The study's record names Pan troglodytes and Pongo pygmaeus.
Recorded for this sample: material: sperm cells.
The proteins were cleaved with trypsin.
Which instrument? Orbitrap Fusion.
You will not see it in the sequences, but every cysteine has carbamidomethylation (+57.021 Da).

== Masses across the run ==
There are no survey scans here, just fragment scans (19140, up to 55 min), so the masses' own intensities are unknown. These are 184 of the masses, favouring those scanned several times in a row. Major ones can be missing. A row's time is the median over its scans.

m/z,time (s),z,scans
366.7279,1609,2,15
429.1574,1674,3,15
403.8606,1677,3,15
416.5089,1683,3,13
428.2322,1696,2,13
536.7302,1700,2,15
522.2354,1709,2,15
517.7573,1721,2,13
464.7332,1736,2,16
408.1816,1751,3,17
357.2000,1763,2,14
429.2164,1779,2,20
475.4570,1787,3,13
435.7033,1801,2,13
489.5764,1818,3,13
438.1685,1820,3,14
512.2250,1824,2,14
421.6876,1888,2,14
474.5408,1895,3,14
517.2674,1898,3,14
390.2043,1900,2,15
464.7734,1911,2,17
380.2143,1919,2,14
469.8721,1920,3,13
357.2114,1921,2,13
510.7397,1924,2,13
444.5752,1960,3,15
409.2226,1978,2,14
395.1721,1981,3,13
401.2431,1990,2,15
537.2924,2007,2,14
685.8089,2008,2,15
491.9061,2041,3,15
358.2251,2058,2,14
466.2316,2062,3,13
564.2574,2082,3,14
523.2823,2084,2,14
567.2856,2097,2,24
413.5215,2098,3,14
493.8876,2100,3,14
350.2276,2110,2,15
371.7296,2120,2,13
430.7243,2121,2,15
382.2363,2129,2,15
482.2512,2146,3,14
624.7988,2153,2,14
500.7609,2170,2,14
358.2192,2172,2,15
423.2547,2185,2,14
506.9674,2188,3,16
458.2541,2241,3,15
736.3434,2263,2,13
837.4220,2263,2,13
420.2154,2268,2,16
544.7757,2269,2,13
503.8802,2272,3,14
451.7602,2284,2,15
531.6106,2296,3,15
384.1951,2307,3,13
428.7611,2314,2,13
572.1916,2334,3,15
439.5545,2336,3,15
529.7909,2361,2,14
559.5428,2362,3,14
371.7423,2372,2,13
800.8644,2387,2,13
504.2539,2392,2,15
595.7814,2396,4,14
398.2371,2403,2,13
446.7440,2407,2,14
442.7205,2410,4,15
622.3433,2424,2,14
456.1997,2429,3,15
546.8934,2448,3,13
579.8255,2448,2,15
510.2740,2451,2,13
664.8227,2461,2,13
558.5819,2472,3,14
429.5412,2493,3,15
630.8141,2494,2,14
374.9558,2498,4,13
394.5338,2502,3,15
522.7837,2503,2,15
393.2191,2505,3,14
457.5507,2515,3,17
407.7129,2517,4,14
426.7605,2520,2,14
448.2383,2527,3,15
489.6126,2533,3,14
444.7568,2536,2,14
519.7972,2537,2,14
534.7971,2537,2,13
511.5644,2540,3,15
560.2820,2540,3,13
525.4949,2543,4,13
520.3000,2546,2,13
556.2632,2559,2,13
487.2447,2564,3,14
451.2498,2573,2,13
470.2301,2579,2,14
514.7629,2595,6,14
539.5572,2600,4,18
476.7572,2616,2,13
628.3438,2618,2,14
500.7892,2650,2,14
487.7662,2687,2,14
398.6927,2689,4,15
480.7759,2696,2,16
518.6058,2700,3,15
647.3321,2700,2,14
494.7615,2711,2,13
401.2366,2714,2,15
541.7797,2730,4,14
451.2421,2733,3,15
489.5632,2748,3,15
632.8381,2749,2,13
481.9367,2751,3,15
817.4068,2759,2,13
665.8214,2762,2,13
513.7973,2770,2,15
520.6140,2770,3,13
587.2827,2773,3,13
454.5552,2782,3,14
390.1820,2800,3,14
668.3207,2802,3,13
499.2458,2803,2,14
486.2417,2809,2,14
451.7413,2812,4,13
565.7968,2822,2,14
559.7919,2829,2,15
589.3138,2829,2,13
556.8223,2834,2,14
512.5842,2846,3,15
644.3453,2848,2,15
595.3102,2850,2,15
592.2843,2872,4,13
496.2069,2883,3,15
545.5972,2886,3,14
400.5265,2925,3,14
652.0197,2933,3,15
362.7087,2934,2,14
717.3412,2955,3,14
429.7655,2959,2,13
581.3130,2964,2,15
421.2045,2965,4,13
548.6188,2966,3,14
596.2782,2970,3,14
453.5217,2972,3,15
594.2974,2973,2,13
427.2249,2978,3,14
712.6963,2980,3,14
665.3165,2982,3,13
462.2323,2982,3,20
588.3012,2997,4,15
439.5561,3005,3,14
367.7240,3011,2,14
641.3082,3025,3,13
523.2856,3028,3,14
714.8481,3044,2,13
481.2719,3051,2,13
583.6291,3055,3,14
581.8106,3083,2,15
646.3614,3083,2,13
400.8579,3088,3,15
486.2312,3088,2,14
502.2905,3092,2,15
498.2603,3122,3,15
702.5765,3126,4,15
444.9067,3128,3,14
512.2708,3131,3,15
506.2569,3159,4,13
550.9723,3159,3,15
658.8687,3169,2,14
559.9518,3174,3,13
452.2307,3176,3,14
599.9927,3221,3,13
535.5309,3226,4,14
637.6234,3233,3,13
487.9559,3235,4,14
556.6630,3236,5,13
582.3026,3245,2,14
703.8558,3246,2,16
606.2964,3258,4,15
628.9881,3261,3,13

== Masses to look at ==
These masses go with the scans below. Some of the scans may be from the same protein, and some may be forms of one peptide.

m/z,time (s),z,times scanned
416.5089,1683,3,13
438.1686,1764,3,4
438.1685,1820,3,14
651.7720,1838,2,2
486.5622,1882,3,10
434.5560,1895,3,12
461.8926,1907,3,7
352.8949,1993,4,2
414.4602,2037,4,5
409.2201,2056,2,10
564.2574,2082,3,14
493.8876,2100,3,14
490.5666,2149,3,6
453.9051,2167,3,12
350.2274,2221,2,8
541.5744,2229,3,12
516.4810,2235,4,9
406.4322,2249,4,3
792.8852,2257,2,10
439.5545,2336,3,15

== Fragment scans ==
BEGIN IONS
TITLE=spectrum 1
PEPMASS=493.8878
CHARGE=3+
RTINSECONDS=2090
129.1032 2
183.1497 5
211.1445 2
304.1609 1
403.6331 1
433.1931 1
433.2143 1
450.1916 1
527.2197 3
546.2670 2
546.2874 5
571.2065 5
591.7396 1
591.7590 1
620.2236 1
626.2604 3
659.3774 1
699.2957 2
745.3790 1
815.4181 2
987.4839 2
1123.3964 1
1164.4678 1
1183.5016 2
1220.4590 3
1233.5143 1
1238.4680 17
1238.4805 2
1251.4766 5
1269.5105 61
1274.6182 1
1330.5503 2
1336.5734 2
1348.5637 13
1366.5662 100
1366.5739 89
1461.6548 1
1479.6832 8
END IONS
Fragment ions: none
Candidate sequences: not identified

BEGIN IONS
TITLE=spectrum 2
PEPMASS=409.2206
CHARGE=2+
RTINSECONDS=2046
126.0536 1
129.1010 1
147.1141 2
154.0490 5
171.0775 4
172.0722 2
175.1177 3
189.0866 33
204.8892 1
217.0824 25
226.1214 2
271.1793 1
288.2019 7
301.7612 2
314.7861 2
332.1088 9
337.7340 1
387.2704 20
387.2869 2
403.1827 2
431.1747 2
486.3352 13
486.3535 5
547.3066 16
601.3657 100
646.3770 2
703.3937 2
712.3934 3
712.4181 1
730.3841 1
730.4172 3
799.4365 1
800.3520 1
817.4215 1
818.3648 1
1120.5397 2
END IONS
Fragment ions: 175.12 = y1, 288.20 = y2, 387.27 = y3, 486.34 = y4, 601.37 = y5, 730.42 = y6, 217.08 = b2, 332.11 = b3, 431.17 = b4, 271.18 = y2-NH3, 712.39 = y6-H2O, 189.09 = a2, 403.18 = a4
Candidate sequences:
#1 SEDVVLR (0.99)
Protein: Acrosin-binding protein (ACRBP, G2HEW0)

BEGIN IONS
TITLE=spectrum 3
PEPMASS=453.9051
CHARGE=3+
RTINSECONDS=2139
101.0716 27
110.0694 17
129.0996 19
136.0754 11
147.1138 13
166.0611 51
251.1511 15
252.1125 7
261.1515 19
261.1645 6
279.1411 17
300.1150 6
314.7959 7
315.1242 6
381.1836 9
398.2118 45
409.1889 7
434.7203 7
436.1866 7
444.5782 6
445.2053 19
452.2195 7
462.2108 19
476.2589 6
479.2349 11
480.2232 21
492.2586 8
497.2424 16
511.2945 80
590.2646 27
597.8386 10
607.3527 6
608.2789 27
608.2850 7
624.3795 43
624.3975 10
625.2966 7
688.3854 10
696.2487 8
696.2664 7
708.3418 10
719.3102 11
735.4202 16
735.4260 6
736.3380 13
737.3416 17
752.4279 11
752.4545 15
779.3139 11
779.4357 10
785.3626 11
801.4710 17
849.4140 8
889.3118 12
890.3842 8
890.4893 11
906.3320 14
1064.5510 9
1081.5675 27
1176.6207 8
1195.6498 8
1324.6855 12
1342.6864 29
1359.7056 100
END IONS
Fragment ions: 147.11 = y1, 261.15 = y2, 398.21 = y3, 511.29 = y4, 624.38 = y5, 752.45 = y6, 1081.57 = y10, 597.84 = y11++, 166.06 = b1, 279.14 = b2, 480.22 = b5, 608.28 = b6, 736.34 = b7, 849.41 = b8, 381.18 = y3-NH3, 607.35 = y5-NH3, 735.42 = y6-NH3, 1064.55 = y10-NH3, 462.21 = b5-H2O, 590.26 = b6-H2O, 719.31 = b7-NH3, 251.15 = a2, 708.34 = a7, 1359.71 = p, 101.07 = Q immonium, 110.07 = H immonium
Candidate sequences:
#1 [Formyl]-HLGGSQQLLHNK (0.80)
Protein: Semenogelin I isoform a preproprotein (SEMG1, A4K2P2), if the peptide is right

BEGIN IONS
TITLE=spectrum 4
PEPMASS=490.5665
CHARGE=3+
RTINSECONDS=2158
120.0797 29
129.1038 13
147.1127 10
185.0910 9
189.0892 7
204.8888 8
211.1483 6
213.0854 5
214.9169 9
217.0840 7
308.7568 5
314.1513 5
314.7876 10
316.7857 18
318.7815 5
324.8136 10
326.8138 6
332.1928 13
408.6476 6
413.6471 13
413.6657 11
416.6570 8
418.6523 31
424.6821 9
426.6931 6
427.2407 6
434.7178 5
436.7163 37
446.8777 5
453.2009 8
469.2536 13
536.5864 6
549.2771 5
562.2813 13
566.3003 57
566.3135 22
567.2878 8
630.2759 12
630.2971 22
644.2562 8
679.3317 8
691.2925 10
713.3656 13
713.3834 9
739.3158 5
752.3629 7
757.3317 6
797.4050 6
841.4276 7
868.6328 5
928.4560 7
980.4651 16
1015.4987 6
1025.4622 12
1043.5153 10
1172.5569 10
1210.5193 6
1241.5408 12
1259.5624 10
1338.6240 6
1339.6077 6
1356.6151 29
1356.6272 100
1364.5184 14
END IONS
Fragment ions: 147.11 = y1, 332.19 = y3, 469.25 = y4, 566.30 = y5, 713.37 = y6, 841.43 = y7, 928.46 = y8, 1015.50 = y9, 1259.56 = y11, 630.28 = y11++, 1356.62 = y12, 211.15 = b2, 757.33 = b7, 549.28 = y5-NH3, 1241.54 = y11-H2O, 1338.62 = y12-H2O, 1339.61 = y12-NH3, 739.32 = b7-H2O, 120.08 = F immonium
Candidate sequences:
#1 LPS[Formyl]ESSQFPHGQK (0.75)
#2 LPSES[Formyl]SQFPHGQK (0.10)
The fragments leave the site open.
Protein: Semenogelin I isoform a preproprotein (SEMG1, A4K2P2)

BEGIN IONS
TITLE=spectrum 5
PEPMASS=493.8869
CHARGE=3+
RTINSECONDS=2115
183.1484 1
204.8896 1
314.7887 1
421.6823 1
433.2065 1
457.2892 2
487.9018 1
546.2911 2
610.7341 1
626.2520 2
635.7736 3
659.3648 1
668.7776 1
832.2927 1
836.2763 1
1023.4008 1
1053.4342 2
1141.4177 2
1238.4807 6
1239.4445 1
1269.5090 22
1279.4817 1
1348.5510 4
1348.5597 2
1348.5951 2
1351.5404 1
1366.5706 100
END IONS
Fragment ions: none
Candidate sequences: not identified

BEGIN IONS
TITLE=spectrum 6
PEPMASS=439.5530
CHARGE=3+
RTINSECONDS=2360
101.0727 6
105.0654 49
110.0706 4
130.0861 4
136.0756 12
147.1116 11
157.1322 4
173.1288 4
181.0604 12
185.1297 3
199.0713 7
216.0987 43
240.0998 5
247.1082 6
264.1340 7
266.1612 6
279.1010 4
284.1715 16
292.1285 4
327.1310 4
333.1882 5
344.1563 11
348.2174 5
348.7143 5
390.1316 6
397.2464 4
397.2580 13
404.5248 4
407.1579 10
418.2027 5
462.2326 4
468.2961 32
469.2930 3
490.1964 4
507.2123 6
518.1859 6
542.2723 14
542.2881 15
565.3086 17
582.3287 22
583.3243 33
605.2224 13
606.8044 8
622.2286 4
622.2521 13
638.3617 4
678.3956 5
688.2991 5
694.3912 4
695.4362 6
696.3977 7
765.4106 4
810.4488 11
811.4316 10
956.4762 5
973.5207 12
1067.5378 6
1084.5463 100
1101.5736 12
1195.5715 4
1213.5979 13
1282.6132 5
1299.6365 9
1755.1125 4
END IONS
Fragment ions: 147.11 = y1, 284.17 = y2, 397.26 = y3, 468.30 = y4, 582.33 = y5, 348.22 = y6++, 810.45 = y7, 973.52 = y8, 1101.57 = y9, 216.10 = b2, 344.16 = b3, 507.21 = b4, 622.25 = b5, 130.09 = y1-NH3, 266.16 = y2-H2O, 565.31 = y5-NH3, 678.40 = y6-NH3, 956.48 = y8-NH3, 1084.55 = y9-NH3, 542.29 = y9-H2O++, 606.80 = y10-NH3++, 199.07 = b2-NH3, 327.13 = b3-NH3, 490.20 = b4-NH3, 605.22 = b5-NH3, 157.13 = int(AL-CO), 185.13 = int(AL), 264.13 = int(QY-CO), 279.10 = int(YD), 292.13 = int(QY), 407.16 = int(QYD), 101.07 = Q immonium, 110.07 = H immonium, 136.08 = Y immonium
Candidate sequences:
#1 SQQYDLNALHK (0.99)
Protein: Semenogelin I isoform a preproprotein (SEMG1, A4K2P2)

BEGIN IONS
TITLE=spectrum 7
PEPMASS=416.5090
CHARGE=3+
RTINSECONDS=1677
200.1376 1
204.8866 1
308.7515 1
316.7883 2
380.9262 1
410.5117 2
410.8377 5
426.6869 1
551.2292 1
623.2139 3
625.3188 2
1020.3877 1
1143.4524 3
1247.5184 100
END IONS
Fragment ions: none
Candidate sequences: unidentified

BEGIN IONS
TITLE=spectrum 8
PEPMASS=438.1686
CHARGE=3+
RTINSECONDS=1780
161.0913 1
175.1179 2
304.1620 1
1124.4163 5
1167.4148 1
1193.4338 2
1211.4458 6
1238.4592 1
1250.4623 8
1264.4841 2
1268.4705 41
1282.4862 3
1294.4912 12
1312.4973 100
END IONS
Fragment ions: 175.12 = y1, 304.16 = y2, 1124.42 = y9, 1211.45 = y10, 1193.43 = y10-H2O, 161.09 = a2, 1312.50 = p
Candidate sequences:
#1 TSYQSSSTEER + a potassium ion in place of a proton (+37.956 Da) (site open) (0.40)
Protein: Semenogelin I isoform a preproprotein (SEMG1, A4K2P2), if the peptide is right

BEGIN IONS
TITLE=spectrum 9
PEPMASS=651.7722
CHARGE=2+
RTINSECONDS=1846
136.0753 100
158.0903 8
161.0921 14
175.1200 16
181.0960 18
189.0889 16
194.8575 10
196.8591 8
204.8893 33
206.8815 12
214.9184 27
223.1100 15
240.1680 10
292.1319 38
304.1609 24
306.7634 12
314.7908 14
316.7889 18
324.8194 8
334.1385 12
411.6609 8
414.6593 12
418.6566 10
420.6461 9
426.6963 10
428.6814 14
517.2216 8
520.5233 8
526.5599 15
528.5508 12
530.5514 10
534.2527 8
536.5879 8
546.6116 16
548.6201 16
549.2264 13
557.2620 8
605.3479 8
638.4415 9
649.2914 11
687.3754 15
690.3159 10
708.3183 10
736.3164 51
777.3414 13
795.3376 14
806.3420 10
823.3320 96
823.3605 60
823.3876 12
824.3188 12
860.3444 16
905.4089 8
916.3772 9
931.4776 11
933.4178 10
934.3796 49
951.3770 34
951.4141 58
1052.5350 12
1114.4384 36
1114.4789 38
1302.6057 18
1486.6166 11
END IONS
Fragment ions: 175.12 = y1, 304.16 = y2, 534.25 = y4, 649.29 = y5, 736.32 = y6, 823.33 = y7, 951.41 = y8, 1114.48 = y9, 189.09 = b2, 158.09 = y1-NH3, 517.22 = y4-NH3, 934.38 = y8-NH3, 334.14 = b3-H2O, 549.23 = b5-H2O, 161.09 = a2, 292.13 = int(YQ), 136.08 = Y immonium
Candidate sequences:
#1 TSYQSSS[Formyl]TEER (0.75)
#2 TSYQSS[Formyl]STEER (0.10)
The fragments leave the site open.
Protein: Semenogelin I isoform a preproprotein (SEMG1, A4K2P2)

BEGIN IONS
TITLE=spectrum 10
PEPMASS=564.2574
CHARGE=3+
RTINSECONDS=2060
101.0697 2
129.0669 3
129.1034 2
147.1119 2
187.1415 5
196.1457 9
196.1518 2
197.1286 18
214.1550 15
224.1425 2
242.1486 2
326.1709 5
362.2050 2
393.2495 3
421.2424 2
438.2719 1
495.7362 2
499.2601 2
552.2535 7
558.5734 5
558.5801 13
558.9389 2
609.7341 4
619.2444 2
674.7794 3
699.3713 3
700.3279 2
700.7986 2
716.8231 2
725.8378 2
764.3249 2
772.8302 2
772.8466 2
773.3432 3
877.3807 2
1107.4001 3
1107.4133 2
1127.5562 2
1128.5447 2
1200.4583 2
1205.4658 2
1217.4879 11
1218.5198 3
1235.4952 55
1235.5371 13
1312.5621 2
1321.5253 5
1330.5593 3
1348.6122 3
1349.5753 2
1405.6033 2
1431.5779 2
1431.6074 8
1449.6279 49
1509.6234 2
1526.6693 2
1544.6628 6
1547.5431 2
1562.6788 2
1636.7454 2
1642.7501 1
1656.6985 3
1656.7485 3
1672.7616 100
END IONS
Fragment ions: 147.11 = y1, 362.21 = y3, 499.26 = y4, 1235.50 = y10, 1449.63 = y12, 242.15 = b2, 1544.66 = b13, 772.85 = b13++, 1217.49 = y10-H2O, 609.73 = y10-NH3++, 1330.56 = y11-H2O, 1431.61 = y12-H2O, 773.34 = y13-NH3++, 326.17 = b3-NH3, 438.27 = b4-H2O, 1312.56 = b11-NH3, 1526.67 = b13-H2O, 764.32 = b13-NH3++, 101.07 = a1, 214.16 = a2, 558.58 = p-NH3+++
Candidate sequences:
#1 QITIPSQEQEHSQK, carrying a potassium ion in place of a proton (+37.956 Da) at an undetermined site (0.40)
Protein: Semenogelin I isoform a preproprotein (SEMG1, A4K2P2), if the peptide is right

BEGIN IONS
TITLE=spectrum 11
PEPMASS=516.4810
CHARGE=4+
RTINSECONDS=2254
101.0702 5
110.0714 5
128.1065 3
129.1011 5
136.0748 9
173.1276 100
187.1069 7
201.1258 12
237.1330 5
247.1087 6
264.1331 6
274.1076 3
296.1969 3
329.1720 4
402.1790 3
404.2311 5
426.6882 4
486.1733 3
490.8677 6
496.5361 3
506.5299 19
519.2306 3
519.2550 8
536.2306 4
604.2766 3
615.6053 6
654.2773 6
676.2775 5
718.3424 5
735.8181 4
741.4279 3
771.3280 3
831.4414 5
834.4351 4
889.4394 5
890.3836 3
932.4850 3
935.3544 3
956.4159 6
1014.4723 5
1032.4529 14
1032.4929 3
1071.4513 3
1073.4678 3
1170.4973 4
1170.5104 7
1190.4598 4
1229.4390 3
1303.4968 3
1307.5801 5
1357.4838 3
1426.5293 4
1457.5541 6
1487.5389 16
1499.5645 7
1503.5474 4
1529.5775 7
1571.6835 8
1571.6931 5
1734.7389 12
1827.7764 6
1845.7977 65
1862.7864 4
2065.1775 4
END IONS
Fragment ions: 404.23 = y3, 519.26 = y4, 771.33 = y6, 956.42 = y8, 1071.45 = y9, 536.23 = y9++, 1170.51 = y10, 1307.58 = y11, 654.28 = y11++, 735.82 = y12++, 1571.68 = y13, 1734.74 = y14, 1862.79 = y15, 201.13 = b2, 1845.80 = y15-NH3, 173.13 = a2, 237.13 = int(HV), 402.18 = int(TYH), 101.07 = Q immonium, 110.07 = H immonium, 136.07 = Y immonium
Candidate sequences:
#1 SIQYTYHVDANDHDQTR (0.99)
Protein: Semenogelin I isoform a preproprotein (SEMG1, A4K2P2)

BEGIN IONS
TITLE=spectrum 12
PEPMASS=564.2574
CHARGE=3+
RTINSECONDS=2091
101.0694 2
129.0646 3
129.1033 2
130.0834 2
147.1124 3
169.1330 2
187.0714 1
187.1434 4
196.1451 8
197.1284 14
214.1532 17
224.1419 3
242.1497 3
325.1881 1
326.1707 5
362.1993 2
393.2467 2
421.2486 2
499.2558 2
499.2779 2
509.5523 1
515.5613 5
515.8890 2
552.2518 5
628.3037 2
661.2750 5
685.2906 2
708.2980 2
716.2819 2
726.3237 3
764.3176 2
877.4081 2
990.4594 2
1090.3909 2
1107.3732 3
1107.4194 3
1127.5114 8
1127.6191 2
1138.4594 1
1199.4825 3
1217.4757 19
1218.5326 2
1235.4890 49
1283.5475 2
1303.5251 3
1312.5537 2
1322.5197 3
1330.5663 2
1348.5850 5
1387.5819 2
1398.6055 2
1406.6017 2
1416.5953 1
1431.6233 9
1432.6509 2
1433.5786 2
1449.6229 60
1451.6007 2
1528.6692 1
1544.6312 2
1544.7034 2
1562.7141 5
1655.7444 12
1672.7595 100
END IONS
Fragment ions: 147.11 = y1, 362.20 = y3, 499.26 = y4, 628.30 = y5, 1138.46 = y9, 1235.49 = y10, 1348.59 = y11, 1449.62 = y12, 1562.71 = y13, 242.15 = b2, 1416.60 = b12, 129.10 = y1-H2O, 1217.48 = y10-H2O, 1330.57 = y11-H2O, 1431.62 = y12-H2O, 1544.70 = y13-H2O, 224.14 = b2-H2O, 325.19 = b3-H2O, 326.17 = b3-NH3, 1312.55 = b11-NH3, 1398.61 = b12-H2O, 764.32 = b13-NH3++, 101.07 = a1, 214.15 = a2
Candidate sequences:
#1 QITIPSQEQEHSQK with a calcium ion in place of two protons (+37.947 Da); the site is not settled (0.90)
Protein: Semenogelin I isoform a preproprotein (SEMG1, A4K2P2)

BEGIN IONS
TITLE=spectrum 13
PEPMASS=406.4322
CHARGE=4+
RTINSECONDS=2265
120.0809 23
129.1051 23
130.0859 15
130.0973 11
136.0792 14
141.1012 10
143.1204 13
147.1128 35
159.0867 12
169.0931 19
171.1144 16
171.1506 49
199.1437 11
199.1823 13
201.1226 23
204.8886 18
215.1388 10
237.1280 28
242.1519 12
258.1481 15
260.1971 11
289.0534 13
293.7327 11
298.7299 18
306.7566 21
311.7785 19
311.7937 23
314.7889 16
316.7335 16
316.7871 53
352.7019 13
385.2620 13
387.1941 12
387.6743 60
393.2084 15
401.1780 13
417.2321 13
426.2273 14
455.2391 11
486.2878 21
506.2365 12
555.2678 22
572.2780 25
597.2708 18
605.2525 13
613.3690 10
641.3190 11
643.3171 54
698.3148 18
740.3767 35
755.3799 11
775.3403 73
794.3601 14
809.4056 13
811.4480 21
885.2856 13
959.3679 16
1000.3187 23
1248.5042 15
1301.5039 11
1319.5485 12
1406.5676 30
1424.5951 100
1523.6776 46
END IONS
Fragment ions: none
Candidate sequences: no peptide assigned

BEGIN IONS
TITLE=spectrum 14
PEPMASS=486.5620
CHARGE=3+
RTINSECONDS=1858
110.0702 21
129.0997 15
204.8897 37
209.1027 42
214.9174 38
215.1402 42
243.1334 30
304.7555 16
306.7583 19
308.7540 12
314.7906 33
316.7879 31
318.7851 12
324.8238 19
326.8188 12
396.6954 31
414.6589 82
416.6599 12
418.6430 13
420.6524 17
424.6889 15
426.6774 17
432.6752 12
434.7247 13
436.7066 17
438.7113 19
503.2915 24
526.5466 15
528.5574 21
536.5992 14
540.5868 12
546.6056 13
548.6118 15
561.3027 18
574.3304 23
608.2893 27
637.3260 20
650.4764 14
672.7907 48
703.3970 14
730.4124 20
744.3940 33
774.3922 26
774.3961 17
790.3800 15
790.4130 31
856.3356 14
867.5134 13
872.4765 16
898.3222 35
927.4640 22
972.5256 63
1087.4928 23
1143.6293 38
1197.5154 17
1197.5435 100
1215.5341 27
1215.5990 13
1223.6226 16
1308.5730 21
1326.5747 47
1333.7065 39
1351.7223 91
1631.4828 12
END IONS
Fragment ions: 503.29 = y4, 574.33 = y5, 790.41 = y7, 927.46 = y8, 1087.49 = y9, 1215.53 = y10, 672.79 = y11++, 243.13 = b2, 1197.54 = y10-H2O, 1326.57 = y11-H2O, 215.14 = a2, 110.07 = H immonium
Candidate sequences:
#1 LEQCHSEASLQR (0.99)
Protein: Acrosin-binding protein (ACRBP, G2HEW0)

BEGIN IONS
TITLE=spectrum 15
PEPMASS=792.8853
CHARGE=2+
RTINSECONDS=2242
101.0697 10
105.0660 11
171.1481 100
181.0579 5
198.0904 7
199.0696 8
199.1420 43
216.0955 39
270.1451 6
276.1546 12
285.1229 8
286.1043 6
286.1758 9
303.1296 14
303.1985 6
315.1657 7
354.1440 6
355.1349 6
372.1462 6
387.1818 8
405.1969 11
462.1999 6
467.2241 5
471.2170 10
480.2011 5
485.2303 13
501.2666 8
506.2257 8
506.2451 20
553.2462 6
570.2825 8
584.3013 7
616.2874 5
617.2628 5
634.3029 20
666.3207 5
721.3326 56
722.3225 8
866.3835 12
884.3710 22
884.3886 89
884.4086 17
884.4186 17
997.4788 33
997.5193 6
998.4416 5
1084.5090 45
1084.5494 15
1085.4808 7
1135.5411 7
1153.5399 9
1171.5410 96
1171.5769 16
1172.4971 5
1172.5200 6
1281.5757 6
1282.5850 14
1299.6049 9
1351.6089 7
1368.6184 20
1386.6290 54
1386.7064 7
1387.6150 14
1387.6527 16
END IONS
Fragment ions: 276.15 = y2, 405.20 = y3, 506.25 = y4, 634.30 = y5, 721.33 = y6, 884.41 = y7, 997.48 = y8, 1084.51 = y9, 1171.54 = y10, 1299.60 = y11, 1386.63 = y12, 199.14 = b2, 286.18 = b3, 501.27 = b5, 387.18 = y3-H2O, 616.29 = y5-H2O, 866.38 = y7-H2O, 1153.54 = y10-H2O, 1281.58 = y11-H2O, 1282.59 = y11-NH3, 1368.62 = y12-H2O, 570.28 = b6-H2O, 171.15 = a2, 216.10 = int(SQ), 303.13 = int(SQS), 315.17 = int(VSQ), 101.07 = Q immonium
Candidate sequences:
#1 VVSQSSIYSQTEEK (0.99)
Protein: Semenogelin I isoform a preproprotein (SEMG1, A4K2P2)

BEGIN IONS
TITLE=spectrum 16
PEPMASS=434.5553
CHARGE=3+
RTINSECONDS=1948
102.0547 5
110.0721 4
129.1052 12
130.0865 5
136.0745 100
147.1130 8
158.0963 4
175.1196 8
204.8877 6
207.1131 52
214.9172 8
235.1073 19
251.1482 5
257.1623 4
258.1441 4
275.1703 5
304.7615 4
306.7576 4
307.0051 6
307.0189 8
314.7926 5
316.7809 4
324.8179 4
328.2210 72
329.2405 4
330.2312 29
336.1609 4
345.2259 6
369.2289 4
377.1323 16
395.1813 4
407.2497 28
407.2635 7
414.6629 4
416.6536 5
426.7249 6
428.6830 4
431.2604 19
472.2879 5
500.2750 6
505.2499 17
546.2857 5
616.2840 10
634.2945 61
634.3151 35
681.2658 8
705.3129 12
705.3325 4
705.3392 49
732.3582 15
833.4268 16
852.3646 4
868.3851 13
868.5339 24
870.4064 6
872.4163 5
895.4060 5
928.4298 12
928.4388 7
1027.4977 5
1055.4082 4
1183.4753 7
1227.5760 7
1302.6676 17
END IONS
Fragment ions: 147.11 = y1, 275.17 = y2, 431.26 = y4, 546.29 = y5, 732.36 = y7, 895.41 = y8, 407.25 = b3, 928.43 = b8, 1027.50 = b9, 130.09 = y1-NH3, 257.16 = y2-H2O, 258.14 = y2-NH3, 505.25 = b9-H2O++, 102.05 = E immonium, 110.07 = H immonium, 136.07 = Y immonium
Candidate sequences:
#1 RLHYGEN[Deamidated]GVQK (0.99)
Protein: Semenogelin I isoform a preproprotein (SEMG1, A4K2P2)

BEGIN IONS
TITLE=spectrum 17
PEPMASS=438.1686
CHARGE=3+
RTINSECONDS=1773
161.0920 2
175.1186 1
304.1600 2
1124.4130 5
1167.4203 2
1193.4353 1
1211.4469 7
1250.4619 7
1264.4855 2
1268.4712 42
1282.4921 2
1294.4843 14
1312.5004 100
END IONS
Fragment ions: 175.12 = y1, 304.16 = y2, 1124.41 = y9, 1211.45 = y10, 1193.44 = y10-H2O, 161.09 = a2, 1312.50 = p
Candidate sequences:
#1 TSYQSSSTEER and a potassium ion in place of a proton (+37.956 Da), position not fixed by the fragments (0.40)
Protein: Semenogelin I isoform a preproprotein (SEMG1, A4K2P2), if the peptide is right

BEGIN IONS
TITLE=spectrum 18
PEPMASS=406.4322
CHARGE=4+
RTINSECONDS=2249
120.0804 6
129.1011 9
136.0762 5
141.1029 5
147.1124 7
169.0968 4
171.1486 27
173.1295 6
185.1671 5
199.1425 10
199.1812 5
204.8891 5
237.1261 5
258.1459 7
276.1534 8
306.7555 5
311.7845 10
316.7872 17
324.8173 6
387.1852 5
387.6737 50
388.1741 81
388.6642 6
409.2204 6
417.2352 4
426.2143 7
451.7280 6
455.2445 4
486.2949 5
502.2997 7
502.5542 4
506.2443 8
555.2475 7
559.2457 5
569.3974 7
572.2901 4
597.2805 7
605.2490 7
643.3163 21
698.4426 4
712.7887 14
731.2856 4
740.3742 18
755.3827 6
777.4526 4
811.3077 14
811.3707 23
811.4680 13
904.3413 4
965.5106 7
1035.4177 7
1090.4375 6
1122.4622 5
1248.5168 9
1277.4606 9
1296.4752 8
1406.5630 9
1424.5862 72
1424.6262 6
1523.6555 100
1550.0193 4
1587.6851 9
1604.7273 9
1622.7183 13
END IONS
Relative to scan 15, the neutral mass is about 37.94 Da heavier. Recurring here: that scan's b2 and y2. Shifted by that mass: that scan's y8 to 1035.42, y9 to 1122.46, y12 to 1424.59.
Fragment ions: 147.11 = y1, 276.15 = y2, 1035.42 = y8, 1122.46 = y9, 605.25 = y10++, 1424.59 = y12, 712.79 = y12++, 1523.66 = y13, 199.14 = b2, 129.10 = y1-H2O, 258.15 = y2-H2O, 904.34 = y7-H2O, 1406.56 = y12-H2O, 171.15 = a2, 1622.72 = p, 136.08 = Y immonium
Candidate sequences:
#1 VVSQSSIYSQTEEK + a calcium ion in place of two protons (+37.947 Da) (site open) (0.90)
Protein: Semenogelin I isoform a preproprotein (SEMG1, A4K2P2)

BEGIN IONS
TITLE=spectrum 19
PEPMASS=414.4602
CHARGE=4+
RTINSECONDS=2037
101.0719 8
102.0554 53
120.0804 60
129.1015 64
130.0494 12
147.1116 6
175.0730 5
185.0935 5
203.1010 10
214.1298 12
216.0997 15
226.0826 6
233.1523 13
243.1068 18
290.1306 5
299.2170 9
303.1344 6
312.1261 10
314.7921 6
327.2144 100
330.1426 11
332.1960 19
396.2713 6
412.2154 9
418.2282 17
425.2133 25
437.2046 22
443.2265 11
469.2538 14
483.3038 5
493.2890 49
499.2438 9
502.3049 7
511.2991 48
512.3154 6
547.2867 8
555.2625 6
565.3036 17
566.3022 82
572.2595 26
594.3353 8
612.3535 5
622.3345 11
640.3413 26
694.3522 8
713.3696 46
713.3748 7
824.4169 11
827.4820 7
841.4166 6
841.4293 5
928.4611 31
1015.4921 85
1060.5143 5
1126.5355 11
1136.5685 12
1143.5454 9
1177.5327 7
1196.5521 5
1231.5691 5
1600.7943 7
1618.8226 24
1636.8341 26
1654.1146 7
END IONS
Fragment ions: 147.11 = y1, 332.20 = y3, 469.25 = y4, 566.30 = y5, 713.37 = y6, 841.43 = y7, 928.46 = y8, 1015.49 = y9, 1231.57 = y11, 214.13 = b2, 327.21 = b3, 511.30 = b5, 640.34 = b6, 129.10 = y1-H2O, 824.42 = y7-NH3, 499.24 = y9-H2O++, 1126.54 = y10-H2O, 493.29 = b5-H2O, 622.33 = b6-H2O, 299.22 = a3, 483.30 = a5, 175.07 = int(SS), 185.09 = int(PS), 216.10 = int(SQ), 101.07 = Q immonium, 102.06 = E immonium, 120.08 = F immonium
Candidate sequences:
#1 GRLPSESSQFPHGQK (0.99)
Protein: Semenogelin I isoform a preproprotein (SEMG1, A4K2P2)

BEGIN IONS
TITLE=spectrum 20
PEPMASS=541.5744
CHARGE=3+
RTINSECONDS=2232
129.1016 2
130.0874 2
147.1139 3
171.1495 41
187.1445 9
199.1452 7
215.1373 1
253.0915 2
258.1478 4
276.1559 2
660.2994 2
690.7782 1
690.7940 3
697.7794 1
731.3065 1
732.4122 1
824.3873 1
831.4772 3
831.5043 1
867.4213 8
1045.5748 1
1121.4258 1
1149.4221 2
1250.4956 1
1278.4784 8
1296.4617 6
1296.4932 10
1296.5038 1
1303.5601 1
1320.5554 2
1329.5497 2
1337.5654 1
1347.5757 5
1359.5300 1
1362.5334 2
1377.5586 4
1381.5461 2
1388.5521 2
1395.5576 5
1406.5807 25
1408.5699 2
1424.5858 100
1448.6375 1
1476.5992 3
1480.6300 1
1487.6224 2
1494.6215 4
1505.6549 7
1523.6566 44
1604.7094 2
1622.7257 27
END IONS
Same neutral mass and time as scan 18, whose b2, y2, y12 and y13 are here too. So this is probably the same peptide, though this scan can't settle it alone.
Fragment ions: none
Candidate sequences: none found

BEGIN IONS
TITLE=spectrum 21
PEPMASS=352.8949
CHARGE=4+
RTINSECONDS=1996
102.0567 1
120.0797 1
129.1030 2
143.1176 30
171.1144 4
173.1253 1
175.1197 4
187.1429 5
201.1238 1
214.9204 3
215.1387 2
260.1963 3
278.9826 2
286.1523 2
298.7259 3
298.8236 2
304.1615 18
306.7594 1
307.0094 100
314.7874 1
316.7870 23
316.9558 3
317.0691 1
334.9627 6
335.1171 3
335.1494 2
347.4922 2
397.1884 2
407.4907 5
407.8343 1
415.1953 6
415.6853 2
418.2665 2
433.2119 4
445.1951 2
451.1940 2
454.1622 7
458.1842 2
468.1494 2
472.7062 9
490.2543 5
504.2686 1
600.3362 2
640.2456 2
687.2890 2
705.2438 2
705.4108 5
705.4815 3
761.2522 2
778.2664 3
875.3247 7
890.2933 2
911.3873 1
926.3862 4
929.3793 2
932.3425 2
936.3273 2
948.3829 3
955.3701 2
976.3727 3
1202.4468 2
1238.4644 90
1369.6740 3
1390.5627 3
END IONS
Fragment ions: none
Candidate sequences: no confident match

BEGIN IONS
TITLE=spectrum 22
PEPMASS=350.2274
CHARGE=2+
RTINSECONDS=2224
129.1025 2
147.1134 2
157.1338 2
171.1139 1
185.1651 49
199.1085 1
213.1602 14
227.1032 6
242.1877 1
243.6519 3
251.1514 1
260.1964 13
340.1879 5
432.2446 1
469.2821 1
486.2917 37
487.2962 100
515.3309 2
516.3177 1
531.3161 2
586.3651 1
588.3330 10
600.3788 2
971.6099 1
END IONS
Fragment ions: none
Candidate sequences: not identified

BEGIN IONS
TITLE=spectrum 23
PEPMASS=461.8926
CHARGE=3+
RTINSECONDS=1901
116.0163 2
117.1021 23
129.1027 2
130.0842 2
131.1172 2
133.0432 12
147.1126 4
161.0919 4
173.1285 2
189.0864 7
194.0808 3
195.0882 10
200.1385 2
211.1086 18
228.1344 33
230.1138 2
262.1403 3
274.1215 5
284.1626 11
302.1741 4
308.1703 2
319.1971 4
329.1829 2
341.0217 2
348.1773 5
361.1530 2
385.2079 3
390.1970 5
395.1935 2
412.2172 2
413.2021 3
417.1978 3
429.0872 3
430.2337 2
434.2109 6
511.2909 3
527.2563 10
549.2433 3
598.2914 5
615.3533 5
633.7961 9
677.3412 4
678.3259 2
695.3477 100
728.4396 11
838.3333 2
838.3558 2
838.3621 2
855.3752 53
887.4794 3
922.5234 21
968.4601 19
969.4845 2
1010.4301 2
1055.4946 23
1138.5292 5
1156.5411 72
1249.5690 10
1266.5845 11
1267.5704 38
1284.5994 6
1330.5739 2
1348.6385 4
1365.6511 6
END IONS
Fragment ions: 147.11 = y1, 262.14 = y2, 390.20 = y3, 527.26 = y4, 598.29 = y5, 695.35 = y6, 348.18 = y6++, 855.38 = y7, 968.46 = y8, 1055.49 = y9, 1156.54 = y10, 1284.60 = y11, 228.13 = b2, 329.18 = b3, 129.10 = y1-H2O, 130.08 = y1-NH3, 677.34 = y6-H2O, 678.33 = y6-NH3, 838.36 = y7-NH3, 1138.53 = y10-H2O, 1266.58 = y11-H2O, 1267.57 = y11-NH3, 633.80 = y11-H2O++, 211.11 = b2-NH3, 511.29 = b5-H2O, 200.14 = a2, 161.09 = int(TS-CO), 189.09 = int(TS), 230.11 = int(QT), 274.12 = int(LC), 361.15 = int(SLC), 434.21 = int(PAHQ), 549.24 = int(PAHQD), 133.04 = C(cam) immonium
Candidate sequences:
#1 VQTSLCPAHQDK (0.99)
Protein: Semenogelin I isoform a preproprotein (SEMG1, A4K2P2)

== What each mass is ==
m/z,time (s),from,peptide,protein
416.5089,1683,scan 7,unassigned,-
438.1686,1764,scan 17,"TSYQSSSTEER, carrying a potassium ion in place of a proton (+37.956 Da) at an undetermined site (only a guess)","SEMG1, if the peptide is right"
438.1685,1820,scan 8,TSYQSSSTEER with a potassium ion in place of a proton (+37.956 Da) (unlocalised) (only a guess),"SEMG1, if the peptide is right"
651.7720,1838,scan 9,TSYQSSS[Formyl]TEER (site uncertain),SEMG1
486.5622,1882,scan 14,LEQCHSEASLQR,ACRBP
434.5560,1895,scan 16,RLHYGEN[Deamidated]GVQK,SEMG1
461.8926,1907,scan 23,VQTSLCPAHQDK,SEMG1
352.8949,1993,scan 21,unassigned,-
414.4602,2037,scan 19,GRLPSESSQFPHGQK,SEMG1
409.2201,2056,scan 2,SEDVVLR,ACRBP
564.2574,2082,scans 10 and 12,"QITIPSQEQEHSQK, carrying a calcium ion in place of two protons (+37.947 Da) at an undetermined site",SEMG1
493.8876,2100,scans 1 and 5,unassigned,-
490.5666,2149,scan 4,LPS[Formyl]ESSQFPHGQK (site uncertain),SEMG1
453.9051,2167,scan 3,[Formyl]-HLGGSQQLLHNK (uncertain),"SEMG1, if the peptide is right"
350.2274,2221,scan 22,unassigned,-
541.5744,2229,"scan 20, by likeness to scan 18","VVSQSSIYSQTEEK, carrying a calcium ion in place of two protons (+37.947 Da) at an undetermined site",SEMG1
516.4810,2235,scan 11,SIQYTYHVDANDHDQTR,SEMG1
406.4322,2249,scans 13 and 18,"VVSQSSIYSQTEEK and a calcium ion in place of two protons (+37.947 Da), position not fixed by the fragments",SEMG1
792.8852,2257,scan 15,VVSQSSIYSQTEEK,SEMG1
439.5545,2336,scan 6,SQQYDLNALHK,SEMG1

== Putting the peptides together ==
- Scans 2 and 14: 2 peptides of Acrosin-binding protein (ACRBP, G2HEW0). These scans cover residues 382-393 and 523-529 of its 543 residues.
- Scans 4, 6, 9, 11, 12, 15, 16, 18, 19 and 23: 9 peptides of Semenogelin I isoform a preproprotein (SEMG1, A4K2P2). These scans cover residues 30-44, 64-80, 82-92, 234-245, 286-307, 389-402 and 428-441 of its 702 residues. Scans 3, 8, 10 and 17 may belong here too.